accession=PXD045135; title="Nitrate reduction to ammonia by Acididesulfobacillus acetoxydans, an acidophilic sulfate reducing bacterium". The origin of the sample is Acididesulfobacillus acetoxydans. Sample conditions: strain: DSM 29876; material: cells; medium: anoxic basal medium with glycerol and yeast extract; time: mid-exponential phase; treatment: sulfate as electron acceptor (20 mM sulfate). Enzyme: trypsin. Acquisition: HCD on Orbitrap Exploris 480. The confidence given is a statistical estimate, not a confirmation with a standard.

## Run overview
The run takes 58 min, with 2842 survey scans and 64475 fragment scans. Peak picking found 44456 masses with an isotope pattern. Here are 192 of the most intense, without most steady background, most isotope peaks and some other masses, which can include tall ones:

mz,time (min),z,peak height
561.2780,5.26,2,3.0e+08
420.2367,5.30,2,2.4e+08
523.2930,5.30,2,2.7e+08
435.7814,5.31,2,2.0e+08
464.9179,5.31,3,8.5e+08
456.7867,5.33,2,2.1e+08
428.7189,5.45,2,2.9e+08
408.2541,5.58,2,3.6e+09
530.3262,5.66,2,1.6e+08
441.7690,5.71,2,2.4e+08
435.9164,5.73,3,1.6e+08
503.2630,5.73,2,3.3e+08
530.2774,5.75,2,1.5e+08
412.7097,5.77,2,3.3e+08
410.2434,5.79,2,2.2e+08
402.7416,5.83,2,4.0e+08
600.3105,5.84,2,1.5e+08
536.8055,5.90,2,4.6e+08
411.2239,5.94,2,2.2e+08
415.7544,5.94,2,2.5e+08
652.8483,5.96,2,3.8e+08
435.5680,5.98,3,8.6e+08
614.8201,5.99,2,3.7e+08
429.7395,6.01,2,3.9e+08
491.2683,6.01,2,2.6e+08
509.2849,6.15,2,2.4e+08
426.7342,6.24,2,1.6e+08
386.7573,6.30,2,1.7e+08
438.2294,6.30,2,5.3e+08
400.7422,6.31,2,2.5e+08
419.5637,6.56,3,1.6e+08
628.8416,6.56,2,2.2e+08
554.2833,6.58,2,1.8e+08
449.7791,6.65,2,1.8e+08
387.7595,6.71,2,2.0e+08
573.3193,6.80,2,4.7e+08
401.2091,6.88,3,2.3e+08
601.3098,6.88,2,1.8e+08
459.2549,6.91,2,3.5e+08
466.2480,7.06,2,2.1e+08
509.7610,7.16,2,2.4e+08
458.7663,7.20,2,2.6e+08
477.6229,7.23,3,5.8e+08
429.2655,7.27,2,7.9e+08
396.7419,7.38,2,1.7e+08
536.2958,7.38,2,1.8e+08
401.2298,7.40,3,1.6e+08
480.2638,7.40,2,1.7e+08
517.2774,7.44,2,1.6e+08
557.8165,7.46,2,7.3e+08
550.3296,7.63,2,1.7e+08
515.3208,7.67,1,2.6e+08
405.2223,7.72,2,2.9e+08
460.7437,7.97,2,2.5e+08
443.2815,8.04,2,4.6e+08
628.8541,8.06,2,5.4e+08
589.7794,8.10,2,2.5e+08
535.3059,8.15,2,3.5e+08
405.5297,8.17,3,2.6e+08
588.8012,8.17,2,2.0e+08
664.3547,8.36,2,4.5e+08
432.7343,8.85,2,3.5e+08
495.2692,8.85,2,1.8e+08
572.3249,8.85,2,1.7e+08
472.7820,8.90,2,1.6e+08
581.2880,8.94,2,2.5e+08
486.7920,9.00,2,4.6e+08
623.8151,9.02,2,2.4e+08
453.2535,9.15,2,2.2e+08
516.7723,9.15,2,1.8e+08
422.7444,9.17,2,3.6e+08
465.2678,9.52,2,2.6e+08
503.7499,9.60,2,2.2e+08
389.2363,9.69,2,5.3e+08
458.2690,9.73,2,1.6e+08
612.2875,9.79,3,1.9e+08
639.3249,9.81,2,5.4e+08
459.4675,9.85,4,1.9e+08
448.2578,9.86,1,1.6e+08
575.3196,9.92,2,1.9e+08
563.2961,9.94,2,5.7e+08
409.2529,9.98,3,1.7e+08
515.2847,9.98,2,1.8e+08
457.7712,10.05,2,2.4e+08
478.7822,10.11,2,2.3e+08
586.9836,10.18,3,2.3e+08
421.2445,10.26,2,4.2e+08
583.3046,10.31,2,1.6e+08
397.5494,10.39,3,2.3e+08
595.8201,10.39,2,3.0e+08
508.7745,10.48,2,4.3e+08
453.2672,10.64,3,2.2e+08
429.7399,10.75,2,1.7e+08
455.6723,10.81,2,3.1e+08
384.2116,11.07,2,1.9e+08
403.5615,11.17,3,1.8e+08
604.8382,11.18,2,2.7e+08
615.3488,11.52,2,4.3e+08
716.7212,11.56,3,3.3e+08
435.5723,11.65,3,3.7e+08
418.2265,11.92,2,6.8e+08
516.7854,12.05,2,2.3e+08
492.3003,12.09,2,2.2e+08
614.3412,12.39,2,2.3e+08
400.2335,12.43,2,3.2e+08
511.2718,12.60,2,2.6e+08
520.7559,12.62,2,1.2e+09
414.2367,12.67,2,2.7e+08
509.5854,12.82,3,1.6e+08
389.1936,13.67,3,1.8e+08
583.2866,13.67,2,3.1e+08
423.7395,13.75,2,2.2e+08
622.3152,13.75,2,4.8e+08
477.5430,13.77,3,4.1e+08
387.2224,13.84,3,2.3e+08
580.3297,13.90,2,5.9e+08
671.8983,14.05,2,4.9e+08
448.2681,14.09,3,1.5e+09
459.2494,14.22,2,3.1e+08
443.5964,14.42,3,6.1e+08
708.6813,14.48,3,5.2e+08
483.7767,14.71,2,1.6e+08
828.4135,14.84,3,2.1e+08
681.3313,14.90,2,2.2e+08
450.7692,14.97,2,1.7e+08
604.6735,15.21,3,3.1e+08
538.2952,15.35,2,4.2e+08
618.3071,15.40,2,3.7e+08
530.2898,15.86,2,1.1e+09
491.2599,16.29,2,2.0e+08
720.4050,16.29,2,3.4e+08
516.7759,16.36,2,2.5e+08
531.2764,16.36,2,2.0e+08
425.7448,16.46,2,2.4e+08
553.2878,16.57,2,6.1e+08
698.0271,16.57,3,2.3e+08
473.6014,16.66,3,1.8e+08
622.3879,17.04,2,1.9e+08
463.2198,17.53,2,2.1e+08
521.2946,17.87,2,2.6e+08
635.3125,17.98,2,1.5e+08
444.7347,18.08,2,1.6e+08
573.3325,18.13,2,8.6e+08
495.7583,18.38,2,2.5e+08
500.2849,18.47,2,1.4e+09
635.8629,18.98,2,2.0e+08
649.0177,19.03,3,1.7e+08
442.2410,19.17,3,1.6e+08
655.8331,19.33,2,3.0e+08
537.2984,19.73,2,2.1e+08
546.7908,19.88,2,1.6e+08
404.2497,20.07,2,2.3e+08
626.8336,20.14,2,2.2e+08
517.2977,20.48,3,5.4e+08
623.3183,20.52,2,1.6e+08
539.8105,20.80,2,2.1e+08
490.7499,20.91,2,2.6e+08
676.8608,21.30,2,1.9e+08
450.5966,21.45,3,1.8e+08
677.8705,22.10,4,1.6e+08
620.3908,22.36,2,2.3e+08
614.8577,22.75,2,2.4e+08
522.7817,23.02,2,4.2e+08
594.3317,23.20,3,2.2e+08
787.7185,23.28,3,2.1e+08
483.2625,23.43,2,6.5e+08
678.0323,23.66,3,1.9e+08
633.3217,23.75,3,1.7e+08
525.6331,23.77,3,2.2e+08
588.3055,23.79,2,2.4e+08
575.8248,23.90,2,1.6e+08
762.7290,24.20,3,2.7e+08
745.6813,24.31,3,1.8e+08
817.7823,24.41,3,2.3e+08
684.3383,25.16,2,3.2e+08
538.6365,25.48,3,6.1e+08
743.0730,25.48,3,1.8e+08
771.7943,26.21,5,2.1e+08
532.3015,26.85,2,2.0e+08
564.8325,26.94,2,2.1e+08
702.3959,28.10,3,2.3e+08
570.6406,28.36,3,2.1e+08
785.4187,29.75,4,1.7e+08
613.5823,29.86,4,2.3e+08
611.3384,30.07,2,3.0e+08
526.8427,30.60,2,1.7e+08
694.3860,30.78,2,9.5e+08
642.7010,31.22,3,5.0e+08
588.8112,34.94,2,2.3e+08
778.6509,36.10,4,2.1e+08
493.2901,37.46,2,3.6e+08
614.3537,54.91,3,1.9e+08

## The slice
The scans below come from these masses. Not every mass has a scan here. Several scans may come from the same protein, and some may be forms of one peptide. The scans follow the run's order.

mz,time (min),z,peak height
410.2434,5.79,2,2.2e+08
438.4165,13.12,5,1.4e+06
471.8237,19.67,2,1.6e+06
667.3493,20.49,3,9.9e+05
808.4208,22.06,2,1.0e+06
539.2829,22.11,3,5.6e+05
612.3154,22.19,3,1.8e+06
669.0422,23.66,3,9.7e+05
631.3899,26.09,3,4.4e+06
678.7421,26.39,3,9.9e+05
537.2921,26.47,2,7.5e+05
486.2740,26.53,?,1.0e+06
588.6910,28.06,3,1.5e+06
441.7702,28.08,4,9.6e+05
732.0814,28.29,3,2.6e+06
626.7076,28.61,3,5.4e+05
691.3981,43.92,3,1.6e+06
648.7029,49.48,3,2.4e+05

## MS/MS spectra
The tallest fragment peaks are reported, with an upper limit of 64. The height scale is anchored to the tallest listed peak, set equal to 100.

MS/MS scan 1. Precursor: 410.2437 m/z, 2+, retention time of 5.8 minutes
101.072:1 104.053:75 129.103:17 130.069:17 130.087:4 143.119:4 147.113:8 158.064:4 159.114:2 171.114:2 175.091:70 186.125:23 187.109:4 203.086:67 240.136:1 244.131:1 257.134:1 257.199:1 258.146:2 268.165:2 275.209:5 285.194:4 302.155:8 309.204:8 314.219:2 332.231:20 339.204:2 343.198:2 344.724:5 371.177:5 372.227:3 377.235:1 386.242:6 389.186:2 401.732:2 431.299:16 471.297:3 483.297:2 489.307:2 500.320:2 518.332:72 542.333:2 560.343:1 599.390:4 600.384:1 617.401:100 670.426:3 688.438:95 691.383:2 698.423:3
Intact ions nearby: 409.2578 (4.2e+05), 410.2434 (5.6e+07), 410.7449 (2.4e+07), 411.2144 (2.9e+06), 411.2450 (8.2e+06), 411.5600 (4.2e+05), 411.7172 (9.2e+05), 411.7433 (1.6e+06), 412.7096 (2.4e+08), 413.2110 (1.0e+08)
Fragment matches:
147.113	y(1) +K
275.209	y(2) +K
332.231	y(3) +G
431.299	y(4) +V
518.332	y(5) +S
617.401	y(6) +V
309.204	y(6)²⁺
688.438	y(7) +A
344.724	y(7)²⁺
203.086	b(2) +MA
302.155	b(3) +V
389.186	b(4) +S
129.103	y(1)-H2O
130.087	y(1)-NH3
257.199	y(2)-H2O
314.219	y(3)-H2O
500.320	y(5)-H2O
599.390	y(6)-H2O
670.426	y(7)-H2O
371.177	b(4)-H2O
175.091	a(2)
401.732	parent-NH3²⁺
143.119	int AV-CO
159.114	int VS-CO
171.114	int AV
186.125	int GK
187.109	int VS
240.136	int AVS-H2O
244.131	int SVG
258.146	int AVS
285.194	int VGK
343.198	int VSVG
372.227	int SVGK
104.053	immonium M
Top hit: MAVSVGKK [confident, 99%]

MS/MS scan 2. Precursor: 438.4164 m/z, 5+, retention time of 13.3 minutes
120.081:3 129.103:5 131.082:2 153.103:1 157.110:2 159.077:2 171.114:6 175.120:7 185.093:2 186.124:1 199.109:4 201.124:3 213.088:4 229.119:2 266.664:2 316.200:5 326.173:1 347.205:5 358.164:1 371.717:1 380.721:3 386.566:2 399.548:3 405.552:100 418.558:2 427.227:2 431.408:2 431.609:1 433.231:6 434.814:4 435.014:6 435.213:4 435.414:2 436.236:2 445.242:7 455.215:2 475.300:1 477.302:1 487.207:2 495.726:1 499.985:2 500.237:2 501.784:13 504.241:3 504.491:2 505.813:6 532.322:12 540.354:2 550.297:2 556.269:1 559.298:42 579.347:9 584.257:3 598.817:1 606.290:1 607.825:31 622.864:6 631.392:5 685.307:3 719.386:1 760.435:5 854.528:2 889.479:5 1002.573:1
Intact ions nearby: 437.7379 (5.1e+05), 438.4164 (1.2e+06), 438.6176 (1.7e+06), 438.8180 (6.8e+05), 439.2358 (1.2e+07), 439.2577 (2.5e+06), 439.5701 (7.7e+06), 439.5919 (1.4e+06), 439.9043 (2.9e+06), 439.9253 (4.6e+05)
Fragment matches: none made
Top hit: none found
Part of the spectrum fits: TPDLEEVGKTAR, charge 3, m/z 439.24; its peaks: y(1) 175.120, b(2) 199.109, y(3) 347.205, y(4) 475.300, y(5) 532.322, y(6) 631.392, b(6) 685.307, y(7) 760.435, y(8) 889.479

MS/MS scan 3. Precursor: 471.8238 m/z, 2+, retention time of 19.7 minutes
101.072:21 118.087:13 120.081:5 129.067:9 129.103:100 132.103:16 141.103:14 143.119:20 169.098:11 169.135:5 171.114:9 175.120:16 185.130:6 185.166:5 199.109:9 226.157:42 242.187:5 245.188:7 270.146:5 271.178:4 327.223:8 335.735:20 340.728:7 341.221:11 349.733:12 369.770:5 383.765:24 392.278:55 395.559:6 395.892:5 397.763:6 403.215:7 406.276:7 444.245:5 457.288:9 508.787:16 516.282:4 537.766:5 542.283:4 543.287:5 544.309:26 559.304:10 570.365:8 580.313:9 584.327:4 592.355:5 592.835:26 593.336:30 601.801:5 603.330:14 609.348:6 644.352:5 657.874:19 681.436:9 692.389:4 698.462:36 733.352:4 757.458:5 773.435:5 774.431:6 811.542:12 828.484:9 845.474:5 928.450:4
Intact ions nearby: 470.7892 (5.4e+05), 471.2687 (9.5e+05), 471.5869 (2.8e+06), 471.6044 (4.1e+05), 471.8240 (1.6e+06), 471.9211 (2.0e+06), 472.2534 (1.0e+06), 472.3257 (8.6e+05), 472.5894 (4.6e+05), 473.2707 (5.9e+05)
Fragment matches:
132.103	y(1) +I
245.188	y(2) +L
242.187	b(2) +KL
698.462	b(6)
349.733	b(6)²⁺
811.542	b(7) +L
406.276	b(7)²⁺
681.436	b(6)-NH3
340.728	b(6)-H2O²⁺
341.221	b(6)-NH3²⁺
397.763	b(7)-NH3²⁺
Top hit: KLKTNLLI [leaning, 80%]

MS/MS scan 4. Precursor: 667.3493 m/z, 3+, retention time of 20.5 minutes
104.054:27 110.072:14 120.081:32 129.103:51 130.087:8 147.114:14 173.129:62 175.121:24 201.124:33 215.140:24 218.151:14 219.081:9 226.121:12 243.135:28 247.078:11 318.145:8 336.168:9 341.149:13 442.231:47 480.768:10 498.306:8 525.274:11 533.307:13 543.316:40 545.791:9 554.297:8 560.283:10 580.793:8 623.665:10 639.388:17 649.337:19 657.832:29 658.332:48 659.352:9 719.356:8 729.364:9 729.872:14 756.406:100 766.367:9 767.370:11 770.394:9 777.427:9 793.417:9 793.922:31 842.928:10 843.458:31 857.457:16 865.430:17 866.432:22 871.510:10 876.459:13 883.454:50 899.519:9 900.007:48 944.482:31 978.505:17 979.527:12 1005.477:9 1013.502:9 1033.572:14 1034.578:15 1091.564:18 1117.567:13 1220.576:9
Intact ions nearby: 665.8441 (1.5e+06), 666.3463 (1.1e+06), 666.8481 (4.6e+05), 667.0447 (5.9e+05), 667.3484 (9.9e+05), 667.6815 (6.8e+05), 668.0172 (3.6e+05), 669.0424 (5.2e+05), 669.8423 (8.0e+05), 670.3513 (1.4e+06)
Fragment matches:
147.114	y(1) +K
218.151	y(2) +A
543.316	y(5) +PEV
658.332	y(6) +D
883.454	y(8) +PQ
442.231	y(8)²⁺
649.337	y(11)²⁺ +WVE
777.427	y(13)²⁺ +KK
623.665	y(16)³⁺ +DSI
247.078	b(2) +MD
1117.567	b(9)
729.364	b(12)²⁺ +PQD
129.103	y(1)-H2O
130.087	y(1)-NH3
201.124	y(2)-NH3
865.430	y(8)-H2O
866.432	y(8)-NH3
219.081	a(2)
341.149	int PQD
104.054	immonium M
729.872	b(12)²⁺ 13C
Top hit: MDSIKKWVEPQDPEVAK [confident, 99%]
Likely co-fragmented peptide: ELFSTPAGQEVR, charge 2, m/z 667.34; its peaks: y(1) 175.121, b(2) 243.135, y(6) 659.352, y(7) 756.406, y(8) 857.457, y(9) 944.482

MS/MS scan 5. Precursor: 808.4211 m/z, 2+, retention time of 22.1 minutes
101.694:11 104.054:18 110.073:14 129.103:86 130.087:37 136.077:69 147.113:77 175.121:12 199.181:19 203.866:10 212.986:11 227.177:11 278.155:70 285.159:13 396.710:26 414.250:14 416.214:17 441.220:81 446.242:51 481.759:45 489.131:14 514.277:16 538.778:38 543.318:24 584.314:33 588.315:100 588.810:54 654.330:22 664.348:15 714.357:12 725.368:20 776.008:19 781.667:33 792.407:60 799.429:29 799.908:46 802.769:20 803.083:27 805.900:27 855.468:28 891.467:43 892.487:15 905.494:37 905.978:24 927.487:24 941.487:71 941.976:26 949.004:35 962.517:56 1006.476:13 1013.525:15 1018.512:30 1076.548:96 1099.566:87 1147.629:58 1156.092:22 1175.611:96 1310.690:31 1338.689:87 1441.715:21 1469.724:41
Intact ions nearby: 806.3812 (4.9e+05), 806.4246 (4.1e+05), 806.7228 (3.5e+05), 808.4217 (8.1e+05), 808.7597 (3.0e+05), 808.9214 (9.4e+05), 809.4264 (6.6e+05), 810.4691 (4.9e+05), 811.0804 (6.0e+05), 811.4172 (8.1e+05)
Fragment matches:
147.113	y(1) +K
278.155	y(2) +M
441.220	y(3) +Y
654.330	y(5) +NV
725.368	y(6) +A
414.250	b(4)
664.348	b(6) +SY
792.407	b(7) +Q
396.710	b(7)²⁺
891.467	b(8) +V
446.242	b(8)²⁺
962.517	b(9) +A
481.759	b(9)²⁺
1076.548	b(10) +N
538.778	b(10)²⁺
1175.611	b(11) +V
588.315	b(11)²⁺
1338.689	b(12) +Y
1469.724	b(13) +M
129.103	y(1)-H2O
130.087	y(1)-NH3
1441.715	y(13)-H2O
1147.629	a(11)
1310.690	a(12)
799.429	parent-H2O²⁺
799.908	parent-NH3²⁺
285.159	int VAN
104.054	immonium M
136.077	immonium Y
Top hit: RGSLSYQVANVYMK [confident, 99%]

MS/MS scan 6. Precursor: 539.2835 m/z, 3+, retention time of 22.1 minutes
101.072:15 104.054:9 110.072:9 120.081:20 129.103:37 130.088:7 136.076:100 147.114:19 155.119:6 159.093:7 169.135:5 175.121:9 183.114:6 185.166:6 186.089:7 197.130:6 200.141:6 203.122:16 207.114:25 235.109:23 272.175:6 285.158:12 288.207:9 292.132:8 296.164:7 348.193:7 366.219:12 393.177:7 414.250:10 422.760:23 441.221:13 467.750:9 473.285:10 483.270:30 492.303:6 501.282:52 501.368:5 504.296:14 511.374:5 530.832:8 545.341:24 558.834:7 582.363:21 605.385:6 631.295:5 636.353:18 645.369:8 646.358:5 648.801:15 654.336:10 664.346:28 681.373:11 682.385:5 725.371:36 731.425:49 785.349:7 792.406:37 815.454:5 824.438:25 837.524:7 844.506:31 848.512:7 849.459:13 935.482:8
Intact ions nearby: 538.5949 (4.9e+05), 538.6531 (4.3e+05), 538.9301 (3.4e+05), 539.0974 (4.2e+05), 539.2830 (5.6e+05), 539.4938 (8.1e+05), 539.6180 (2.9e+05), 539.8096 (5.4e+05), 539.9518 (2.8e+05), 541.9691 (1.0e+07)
The same neutral mass as scan 5, in a different charge state and at about the same time. The peaks in common include scan 5's b(4), b(6), b(7), y(1), y(3), y(5) and y(6).
Fragment matches:
147.114	y(1) +K
441.221	y(3) +YM
654.336	y(5) +NV
725.371	y(6) +A
824.438	y(7) +V
414.250	b(4)
501.282	b(5) +S
664.346	b(6) +Y
792.406	b(7) +Q
129.103	y(1)-H2O
130.088	y(1)-NH3
483.270	b(5)-H2O
473.285	a(5)
636.353	a(6)
285.158	int VAN
101.072	immonium Q
104.054	immonium M
136.076	immonium Y
Top hit: RGSLSYQVANVYMK [confident, 99%]
Likely co-fragmented peptide: AYLWKEIR, charge 2, m/z 539.81; its peaks: y(1) 175.121, b(2) 235.109, y(2) 288.207, b(3) 348.193, y(4) 545.341, y(5) 731.425, y(6) 844.506

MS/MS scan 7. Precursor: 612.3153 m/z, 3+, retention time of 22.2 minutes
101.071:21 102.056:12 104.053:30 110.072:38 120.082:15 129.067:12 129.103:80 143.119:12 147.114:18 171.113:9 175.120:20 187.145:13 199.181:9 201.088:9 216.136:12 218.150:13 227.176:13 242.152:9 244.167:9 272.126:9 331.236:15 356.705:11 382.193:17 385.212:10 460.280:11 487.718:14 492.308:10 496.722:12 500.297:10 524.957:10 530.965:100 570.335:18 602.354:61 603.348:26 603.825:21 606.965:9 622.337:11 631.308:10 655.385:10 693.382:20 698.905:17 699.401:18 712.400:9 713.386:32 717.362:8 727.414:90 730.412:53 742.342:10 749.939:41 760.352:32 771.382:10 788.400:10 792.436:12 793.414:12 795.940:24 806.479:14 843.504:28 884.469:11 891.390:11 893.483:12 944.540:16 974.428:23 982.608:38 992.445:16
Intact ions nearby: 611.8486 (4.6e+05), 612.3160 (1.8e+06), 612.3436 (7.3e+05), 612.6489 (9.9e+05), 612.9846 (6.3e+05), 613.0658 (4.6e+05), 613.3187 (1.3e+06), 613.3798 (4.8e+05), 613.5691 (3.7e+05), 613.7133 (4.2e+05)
Fragment matches:
147.114	y(1) +K
218.150	y(2) +A
331.236	y(3) +L
460.280	y(4) +E
602.354	y(6) +AA
730.412	y(7) +Q
843.504	y(8) +L
944.540	y(9) +T
216.136	b(2) +SK
631.308	b(6)
760.352	b(7) +E
891.390	b(8) +M
992.445	b(9) +T
496.722	b(9)²⁺
129.103	y(1)-H2O
712.400	y(7)-H2O
713.386	y(7)-NH3
356.705	y(7)-H2O²⁺
272.126	b(5)-NH3²⁺
742.342	b(7)-H2O
974.428	b(9)-H2O
487.718	b(9)-H2O²⁺
385.212	int AAEL
101.071	immonium Q
102.056	immonium E
104.053	immonium M
Top hit: SKQSEAEMTLQAAELAK [confident, 99%]

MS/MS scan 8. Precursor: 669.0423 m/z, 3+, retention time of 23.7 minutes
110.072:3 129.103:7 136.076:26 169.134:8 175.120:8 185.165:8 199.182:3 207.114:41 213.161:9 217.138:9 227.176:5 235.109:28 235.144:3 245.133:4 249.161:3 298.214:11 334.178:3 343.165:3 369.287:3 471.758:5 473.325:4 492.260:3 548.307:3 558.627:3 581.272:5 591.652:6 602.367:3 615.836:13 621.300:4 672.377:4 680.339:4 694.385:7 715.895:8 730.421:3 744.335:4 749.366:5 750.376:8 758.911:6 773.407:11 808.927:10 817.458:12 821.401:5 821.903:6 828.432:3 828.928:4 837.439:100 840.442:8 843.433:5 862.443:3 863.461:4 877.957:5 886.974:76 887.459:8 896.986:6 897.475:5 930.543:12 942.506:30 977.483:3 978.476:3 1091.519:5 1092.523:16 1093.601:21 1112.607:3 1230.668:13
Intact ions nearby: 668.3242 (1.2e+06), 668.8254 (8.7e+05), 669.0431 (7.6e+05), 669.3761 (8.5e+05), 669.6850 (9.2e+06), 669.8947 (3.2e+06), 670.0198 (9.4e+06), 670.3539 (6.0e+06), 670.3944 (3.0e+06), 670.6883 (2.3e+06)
Fragment matches:
548.307	y(5)
694.385	y(13)²⁺
758.911	y(14)²⁺ +E
840.442	y(15)²⁺ +Y
896.986	y(16)²⁺ +L
213.161	b(2) +VL
129.103	y(1)-H2O
828.432	b(8)-H2O
185.165	a(2)
136.076	immonium Y
Top hit: VLLYEGGNQELLKTAQTK [fairly confident, 90%]
Likely co-fragmented peptide: AYVGADSLHYLSQEGLKR, charge 3, m/z 669.69; its peaks: y(1) 175.120, b(2) 235.109, b(3) 334.178, y(4) 473.325, y(5) 602.367, y(6) 730.421, y(7) 817.458, y(8) 930.543, y(10) 1230.668

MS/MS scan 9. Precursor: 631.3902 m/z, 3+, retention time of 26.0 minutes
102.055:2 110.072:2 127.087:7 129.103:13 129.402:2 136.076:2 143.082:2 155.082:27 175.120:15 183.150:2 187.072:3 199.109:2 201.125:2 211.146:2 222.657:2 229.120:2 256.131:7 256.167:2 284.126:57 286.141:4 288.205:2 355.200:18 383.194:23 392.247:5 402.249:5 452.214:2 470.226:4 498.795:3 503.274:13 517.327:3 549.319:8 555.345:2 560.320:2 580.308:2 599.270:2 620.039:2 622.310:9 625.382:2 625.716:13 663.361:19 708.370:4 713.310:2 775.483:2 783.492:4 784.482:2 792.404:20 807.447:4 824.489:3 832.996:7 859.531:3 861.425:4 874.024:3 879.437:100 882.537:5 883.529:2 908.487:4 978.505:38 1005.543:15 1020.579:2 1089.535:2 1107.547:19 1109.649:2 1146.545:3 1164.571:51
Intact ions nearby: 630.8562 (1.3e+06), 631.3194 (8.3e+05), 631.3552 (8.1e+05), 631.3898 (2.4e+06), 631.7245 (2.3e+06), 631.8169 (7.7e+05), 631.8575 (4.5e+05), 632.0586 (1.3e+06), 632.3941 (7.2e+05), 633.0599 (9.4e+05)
Fragment matches:
175.120	y(1) +R
222.657	y(3)²⁺ +LR
783.492	y(6) +PIE
392.247	y(6)²⁺
775.483	y(13)²⁺
517.327	y(13)³⁺
832.996	y(14)²⁺ +D
882.537	y(15)²⁺ +V
498.795	b(9)²⁺
1109.649	b(10) +L
555.345	b(10)²⁺
859.531	b(15)²⁺
824.489	y(14)-NH3²⁺
874.024	y(15)-NH3²⁺
211.146	b(2)-NH3
625.382	parent-H2O³⁺
625.716	parent-NH3³⁺
102.055	immonium E
Top hit: KVDELGRVVLPIELRR [fairly confident, 90%]
Likely co-fragmented peptide: AALPTVQYLER, charge 2, m/z 630.85; its peaks: b(2) 143.082, b(3) 256.167, y(4) 580.308, y(5) 708.370, y(7) 908.487, y(8) 1005.543

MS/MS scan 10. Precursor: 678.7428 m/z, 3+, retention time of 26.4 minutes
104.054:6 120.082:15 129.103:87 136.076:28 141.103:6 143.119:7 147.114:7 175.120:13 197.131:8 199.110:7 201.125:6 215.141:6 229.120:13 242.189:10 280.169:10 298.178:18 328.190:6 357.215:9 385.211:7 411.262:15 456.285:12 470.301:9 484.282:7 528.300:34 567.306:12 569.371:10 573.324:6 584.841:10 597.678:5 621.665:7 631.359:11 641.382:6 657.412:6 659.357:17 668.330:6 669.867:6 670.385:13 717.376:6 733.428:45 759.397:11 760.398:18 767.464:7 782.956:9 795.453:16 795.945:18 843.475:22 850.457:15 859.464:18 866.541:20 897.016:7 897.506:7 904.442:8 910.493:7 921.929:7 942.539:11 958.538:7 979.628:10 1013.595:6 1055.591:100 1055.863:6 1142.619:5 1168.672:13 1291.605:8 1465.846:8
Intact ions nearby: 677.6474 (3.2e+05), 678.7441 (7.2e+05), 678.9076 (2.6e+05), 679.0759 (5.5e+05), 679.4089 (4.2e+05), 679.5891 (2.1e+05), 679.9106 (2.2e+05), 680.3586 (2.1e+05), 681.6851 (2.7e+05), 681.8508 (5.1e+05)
Fragment matches:
175.120	y(1) +R
631.359	y(5)
760.398	y(6) +E
859.464	y(7) +V
958.538	y(8) +V
1055.591	y(9) +P
528.300	y(9)²⁺
1168.672	y(10) +L
584.841	y(10)²⁺
1465.846	y(13) +PTV
733.428	y(13)²⁺
782.956	y(14)²⁺ +V
897.016	y(16)²⁺ +DI
242.189	b(2) +IK
357.215	b(3) +D
470.301	b(4) +I
569.371	b(5) +V
767.464	b(7) +PT
866.541	b(8) +V
979.628	b(9) +L
197.131	int VP
199.110	int PT
201.125	int TV
229.120	int DI
280.169	int VPT-H2O
298.178	int VPT
328.190	int DIV
411.262	int IVPT
456.285	int KDIV
Top hit: IKDIVPTVLPVVEAQEKR [confident, 99%]

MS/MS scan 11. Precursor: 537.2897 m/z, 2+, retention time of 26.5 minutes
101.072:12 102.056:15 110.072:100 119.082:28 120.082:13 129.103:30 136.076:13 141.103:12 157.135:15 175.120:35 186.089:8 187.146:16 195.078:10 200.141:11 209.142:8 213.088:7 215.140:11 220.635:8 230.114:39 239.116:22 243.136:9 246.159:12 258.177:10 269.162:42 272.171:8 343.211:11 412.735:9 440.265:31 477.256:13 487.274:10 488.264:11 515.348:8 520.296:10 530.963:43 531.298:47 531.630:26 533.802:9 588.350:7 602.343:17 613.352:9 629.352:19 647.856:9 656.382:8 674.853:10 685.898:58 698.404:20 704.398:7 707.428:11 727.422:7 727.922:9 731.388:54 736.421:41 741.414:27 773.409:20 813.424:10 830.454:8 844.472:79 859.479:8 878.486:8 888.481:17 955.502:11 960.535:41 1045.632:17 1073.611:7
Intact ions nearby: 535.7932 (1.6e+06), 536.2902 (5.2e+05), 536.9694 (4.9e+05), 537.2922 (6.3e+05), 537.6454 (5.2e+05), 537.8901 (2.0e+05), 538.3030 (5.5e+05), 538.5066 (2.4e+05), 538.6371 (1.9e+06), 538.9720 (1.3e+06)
Fragment matches:
175.120	y(1) +R
602.343	y(4) +QWL
731.388	y(5) +E
844.472	y(6) +I
230.114	b(2) +TQ
955.502	y(7)-NH3
213.088	b(2)-NH3
101.072	immonium Q
102.056	immonium E
Top hit: TQIEQWLR [fairly confident, 90%]
Likely co-fragmented peptide: TLGRFQLSGIPPAPR, charge 3, m/z 537.31; its peaks: b(2) 215.140, y(2) 272.171, y(3) 343.211, y(4) 440.265, y(7) 707.428, b(9) 960.535, b(10) 1073.611

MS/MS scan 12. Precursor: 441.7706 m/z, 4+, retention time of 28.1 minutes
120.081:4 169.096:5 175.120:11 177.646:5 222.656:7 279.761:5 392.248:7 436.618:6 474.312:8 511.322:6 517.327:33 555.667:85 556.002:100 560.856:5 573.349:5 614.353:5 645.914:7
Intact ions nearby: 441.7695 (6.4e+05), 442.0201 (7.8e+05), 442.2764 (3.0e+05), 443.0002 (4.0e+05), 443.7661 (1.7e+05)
Compared with scan 9, the neutral mass is about 128.10 Da lighter. Shared peaks include scan 9's y(1), y(3)²⁺, y(6)²⁺ and y(13)³⁺.
Fragment matches:
175.120	y(1) +R
222.656	y(3)²⁺ +LR
573.349	y(4) +E
392.248	y(6)²⁺ +PI
436.618	y(11)³⁺
474.312	y(12)³⁺ +L
517.327	y(13)³⁺ +E
555.667	y(14)³⁺ +D
645.914	y(11)-NH3²⁺
556.002	y(14)³⁺ 13C
Top hit: VDELGRVVLPIELRR [confident, 99%]

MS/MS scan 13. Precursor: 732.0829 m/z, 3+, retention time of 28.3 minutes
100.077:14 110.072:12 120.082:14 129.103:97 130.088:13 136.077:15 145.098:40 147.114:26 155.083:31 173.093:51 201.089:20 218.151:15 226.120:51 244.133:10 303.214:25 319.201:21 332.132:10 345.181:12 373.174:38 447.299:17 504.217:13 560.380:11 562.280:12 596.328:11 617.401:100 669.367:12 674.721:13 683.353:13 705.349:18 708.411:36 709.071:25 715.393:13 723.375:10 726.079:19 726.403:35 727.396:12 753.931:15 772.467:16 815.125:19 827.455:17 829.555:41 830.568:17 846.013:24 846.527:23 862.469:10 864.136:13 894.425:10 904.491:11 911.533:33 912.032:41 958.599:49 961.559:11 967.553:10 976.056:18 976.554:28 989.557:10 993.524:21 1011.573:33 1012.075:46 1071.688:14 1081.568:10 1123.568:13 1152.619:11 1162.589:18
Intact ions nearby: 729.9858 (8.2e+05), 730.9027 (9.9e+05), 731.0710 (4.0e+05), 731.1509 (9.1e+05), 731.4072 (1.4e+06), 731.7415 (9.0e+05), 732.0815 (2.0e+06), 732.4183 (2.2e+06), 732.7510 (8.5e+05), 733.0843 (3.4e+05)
Fragment matches:
147.114	y(1) +K
218.151	y(2) +A
319.201	y(3) +T
447.299	y(4) +K
560.380	y(5) +L
617.401	y(6) +G
829.555	y(8) +VL
958.599	y(9) +E
1071.688	y(10) +L
846.013	y(15)²⁺
911.533	y(16)²⁺ +M
976.056	y(17)²⁺ +E
1011.573	y(18)²⁺ +A
674.721	y(18)³⁺
173.093	b(2) +AT
244.133	b(3) +A
373.174	b(4) +E
504.217	b(5) +M
562.280	b(10)²⁺
129.103	y(1)-H2O
130.088	y(1)-NH3
155.083	b(2)-H2O
226.120	b(3)-H2O
145.098	a(2)
345.181	a(4)
726.079	parent-H2O³⁺
726.403	parent-NH3³⁺
201.089	int AE
332.132	int AEM
120.082	immonium F
912.032	y(16)²⁺ 13C
976.554	y(17)²⁺ 13C
1012.075	y(18)²⁺ 13C
Top hit: ATAEMFKDKTLEVLGLKTAK [confident, 99%]

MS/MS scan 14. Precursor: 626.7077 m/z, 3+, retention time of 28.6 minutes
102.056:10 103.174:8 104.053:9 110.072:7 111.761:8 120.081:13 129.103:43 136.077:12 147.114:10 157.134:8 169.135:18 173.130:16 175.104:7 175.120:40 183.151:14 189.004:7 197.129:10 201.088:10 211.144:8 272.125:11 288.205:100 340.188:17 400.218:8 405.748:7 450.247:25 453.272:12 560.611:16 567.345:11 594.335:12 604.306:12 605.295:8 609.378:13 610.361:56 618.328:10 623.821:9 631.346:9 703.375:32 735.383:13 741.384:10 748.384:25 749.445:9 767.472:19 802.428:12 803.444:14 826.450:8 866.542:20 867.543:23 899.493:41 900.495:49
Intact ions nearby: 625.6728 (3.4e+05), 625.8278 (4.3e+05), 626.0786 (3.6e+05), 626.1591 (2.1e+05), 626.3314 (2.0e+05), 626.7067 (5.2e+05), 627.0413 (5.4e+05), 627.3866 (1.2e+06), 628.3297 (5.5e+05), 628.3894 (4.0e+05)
Against scan 10, the neutral mass is about 156.11 Da lighter. The peaks in common include scan 10's b(7) and b(8). Shifted by that mass, divided by the ion's charge: that scan's y(6) to 604.306 (y(5) here), y(7) to 703.375 (y(6) here), y(8) to 802.428 (y(7) here), y(9) to 899.493 (y(8) here), y(9)²⁺ to 450.247 (y(8)²⁺ here).
Fragment matches:
147.114	y(1) +K
604.306	y(5)
703.375	y(6) +V
802.428	y(7) +V
899.493	y(8) +P
450.247	y(8)²⁺
767.472	b(7)
866.542	b(8) +V
129.103	y(1)-H2O
340.188	b(3)-NH3
453.272	b(4)-NH3
102.056	immonium E
Top hit: IKDIVPTVLPVVEAQEK [fairly confident, 90%]

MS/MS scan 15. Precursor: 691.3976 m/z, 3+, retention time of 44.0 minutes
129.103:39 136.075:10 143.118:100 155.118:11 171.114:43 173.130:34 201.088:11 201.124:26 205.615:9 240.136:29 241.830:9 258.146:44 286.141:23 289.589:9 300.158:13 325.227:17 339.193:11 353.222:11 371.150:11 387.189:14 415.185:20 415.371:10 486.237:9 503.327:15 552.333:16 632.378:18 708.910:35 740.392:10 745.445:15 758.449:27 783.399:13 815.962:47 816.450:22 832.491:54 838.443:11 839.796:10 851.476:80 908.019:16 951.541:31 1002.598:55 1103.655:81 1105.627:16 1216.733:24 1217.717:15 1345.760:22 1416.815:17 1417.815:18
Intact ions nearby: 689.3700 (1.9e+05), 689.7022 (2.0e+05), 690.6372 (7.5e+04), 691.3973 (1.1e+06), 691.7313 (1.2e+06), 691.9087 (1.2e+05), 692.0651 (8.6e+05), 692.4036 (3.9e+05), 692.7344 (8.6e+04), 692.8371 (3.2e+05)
Fragment matches:
503.327	y(4)
632.378	y(5) +E
832.491	y(7) +SL
1002.598	y(9) +GL
1103.655	y(10) +T
552.333	y(10)²⁺
1216.733	y(11) +I
1345.760	y(12) +E
1416.815	y(13) +A
708.910	y(13)²⁺
758.449	y(14)²⁺ +V
815.962	y(15)²⁺ +D
851.476	y(16)²⁺ +A
908.019	y(17)²⁺ +L
951.541	y(18)²⁺ +S
171.114	b(2) +GL
258.146	b(3) +S
129.103	y(1)-H2O
240.136	b(3)-H2O
353.222	b(4)-H2O
838.443	b(9)-H2O
143.118	a(2)
173.130	int LS-CO
201.088	int AE
201.124	int LS
286.141	int ADV
300.158	int LAD
387.189	int SLAD
415.185	int DVAE
1417.815	y(13) 13C
Top hit: GLSLADVAEITGLSLETVRK [confident, 99%]

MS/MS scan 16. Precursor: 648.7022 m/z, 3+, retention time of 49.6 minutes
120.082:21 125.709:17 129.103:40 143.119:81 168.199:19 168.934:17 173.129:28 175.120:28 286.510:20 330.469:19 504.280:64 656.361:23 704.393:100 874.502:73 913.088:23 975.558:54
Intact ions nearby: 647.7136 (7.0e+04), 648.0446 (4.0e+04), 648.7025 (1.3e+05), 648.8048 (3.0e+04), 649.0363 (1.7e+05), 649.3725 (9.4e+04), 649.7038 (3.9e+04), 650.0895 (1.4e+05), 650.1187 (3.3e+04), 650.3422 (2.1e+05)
Compared with scan 15, the neutral mass is about 128.09 Da lighter. Shifted by that mass: scan 15's y(5) to 504.280 (y(4) here), y(7) to 704.393 (y(6) here), y(9) to 874.502 (y(8) here), y(10) to 975.558 (y(9) here).
Fragment matches:
175.120	y(1) +R
504.280	y(4) +ETV
704.393	y(6) +SL
874.502	y(8) +GL
975.558	y(9) +T
656.361	b(7)
143.119	a(2)
Top hit: GLSLADVAEITGLSLETVR [fairly confident, 90%]

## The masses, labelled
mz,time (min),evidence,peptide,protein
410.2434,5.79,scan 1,MAVSVGKK,Dinitrogenase iron-molybdenum cofactor (A0A8S0WET8)
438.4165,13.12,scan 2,unknown,-
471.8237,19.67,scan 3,KLKTNLLI (uncertain),"Lambda repressor-like, DNA-binding domain protein (A0A8S0WYM4), if the peptide is right"
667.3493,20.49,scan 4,MDSIKKWVEPQDPEVAK,glyA
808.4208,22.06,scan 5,RGSLSYQVANVYMK,"Lambda repressor-like, DNA-binding domain protein (A0A8S0WYM4)"
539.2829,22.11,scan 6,RGSLSYQVANVYMK,"Lambda repressor-like, DNA-binding domain protein (A0A8S0WYM4)"
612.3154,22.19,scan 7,SKQSEAEMTLQAAELAK,"Lambda repressor-like, DNA-binding domain protein (A0A8S0WYM4)"
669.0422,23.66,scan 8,VLLYEGGNQELLKTAQTK,"ABC-type sugar transport system, periplasmic component (A0A8S0W1Q1)"
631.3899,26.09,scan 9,KVDELGRVVLPIELRR,Antidote-toxin recognition MazE (A0A8S0X385)
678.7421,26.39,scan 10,IKDIVPTVLPVVEAQEKR,"Lambda repressor-like, DNA-binding domain protein (A0A8S0WYM4)"
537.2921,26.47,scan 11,TQIEQWLR,"Lambda repressor-like, DNA-binding domain protein (A0A8S0WYM4)"
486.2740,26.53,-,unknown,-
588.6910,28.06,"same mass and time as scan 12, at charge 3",VDELGRVVLPIELRR,Antidote-toxin recognition MazE (A0A8S0X385)
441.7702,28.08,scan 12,VDELGRVVLPIELRR,Antidote-toxin recognition MazE (A0A8S0X385)
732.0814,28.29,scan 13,ATAEMFKDKTLEVLGLKTAK,"Lambda repressor-like, DNA-binding domain protein (A0A8S0WYM4)"
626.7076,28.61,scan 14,IKDIVPTVLPVVEAQEK,"Lambda repressor-like, DNA-binding domain protein (A0A8S0WYM4)"
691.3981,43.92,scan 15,GLSLADVAEITGLSLETVRK,"Lambda repressor-like, DNA-binding domain protein (A0A8S0WYM4)"
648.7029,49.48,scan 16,GLSLADVAEITGLSLETVR,"Lambda repressor-like, DNA-binding domain protein (A0A8S0WYM4)"

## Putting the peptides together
- Scans 5, 6, 7, 10, 11, 13, 14, 15 and 16: 8 peptides of Lambda repressor-like, DNA-binding domain protein (DEACI_1504, A0A8S0WYM4). These scans cover residues 18-55, 118-131, 168-184, 221-228 and 271-290 of its 297 residues. Scan 3 may belong here too.
- Scans 9 and 12: 2 peptides of Antidote-toxin recognition MazE (DEACI_0504, A0A8S0X385). These scans cover residues 9-24 of its 93 residues.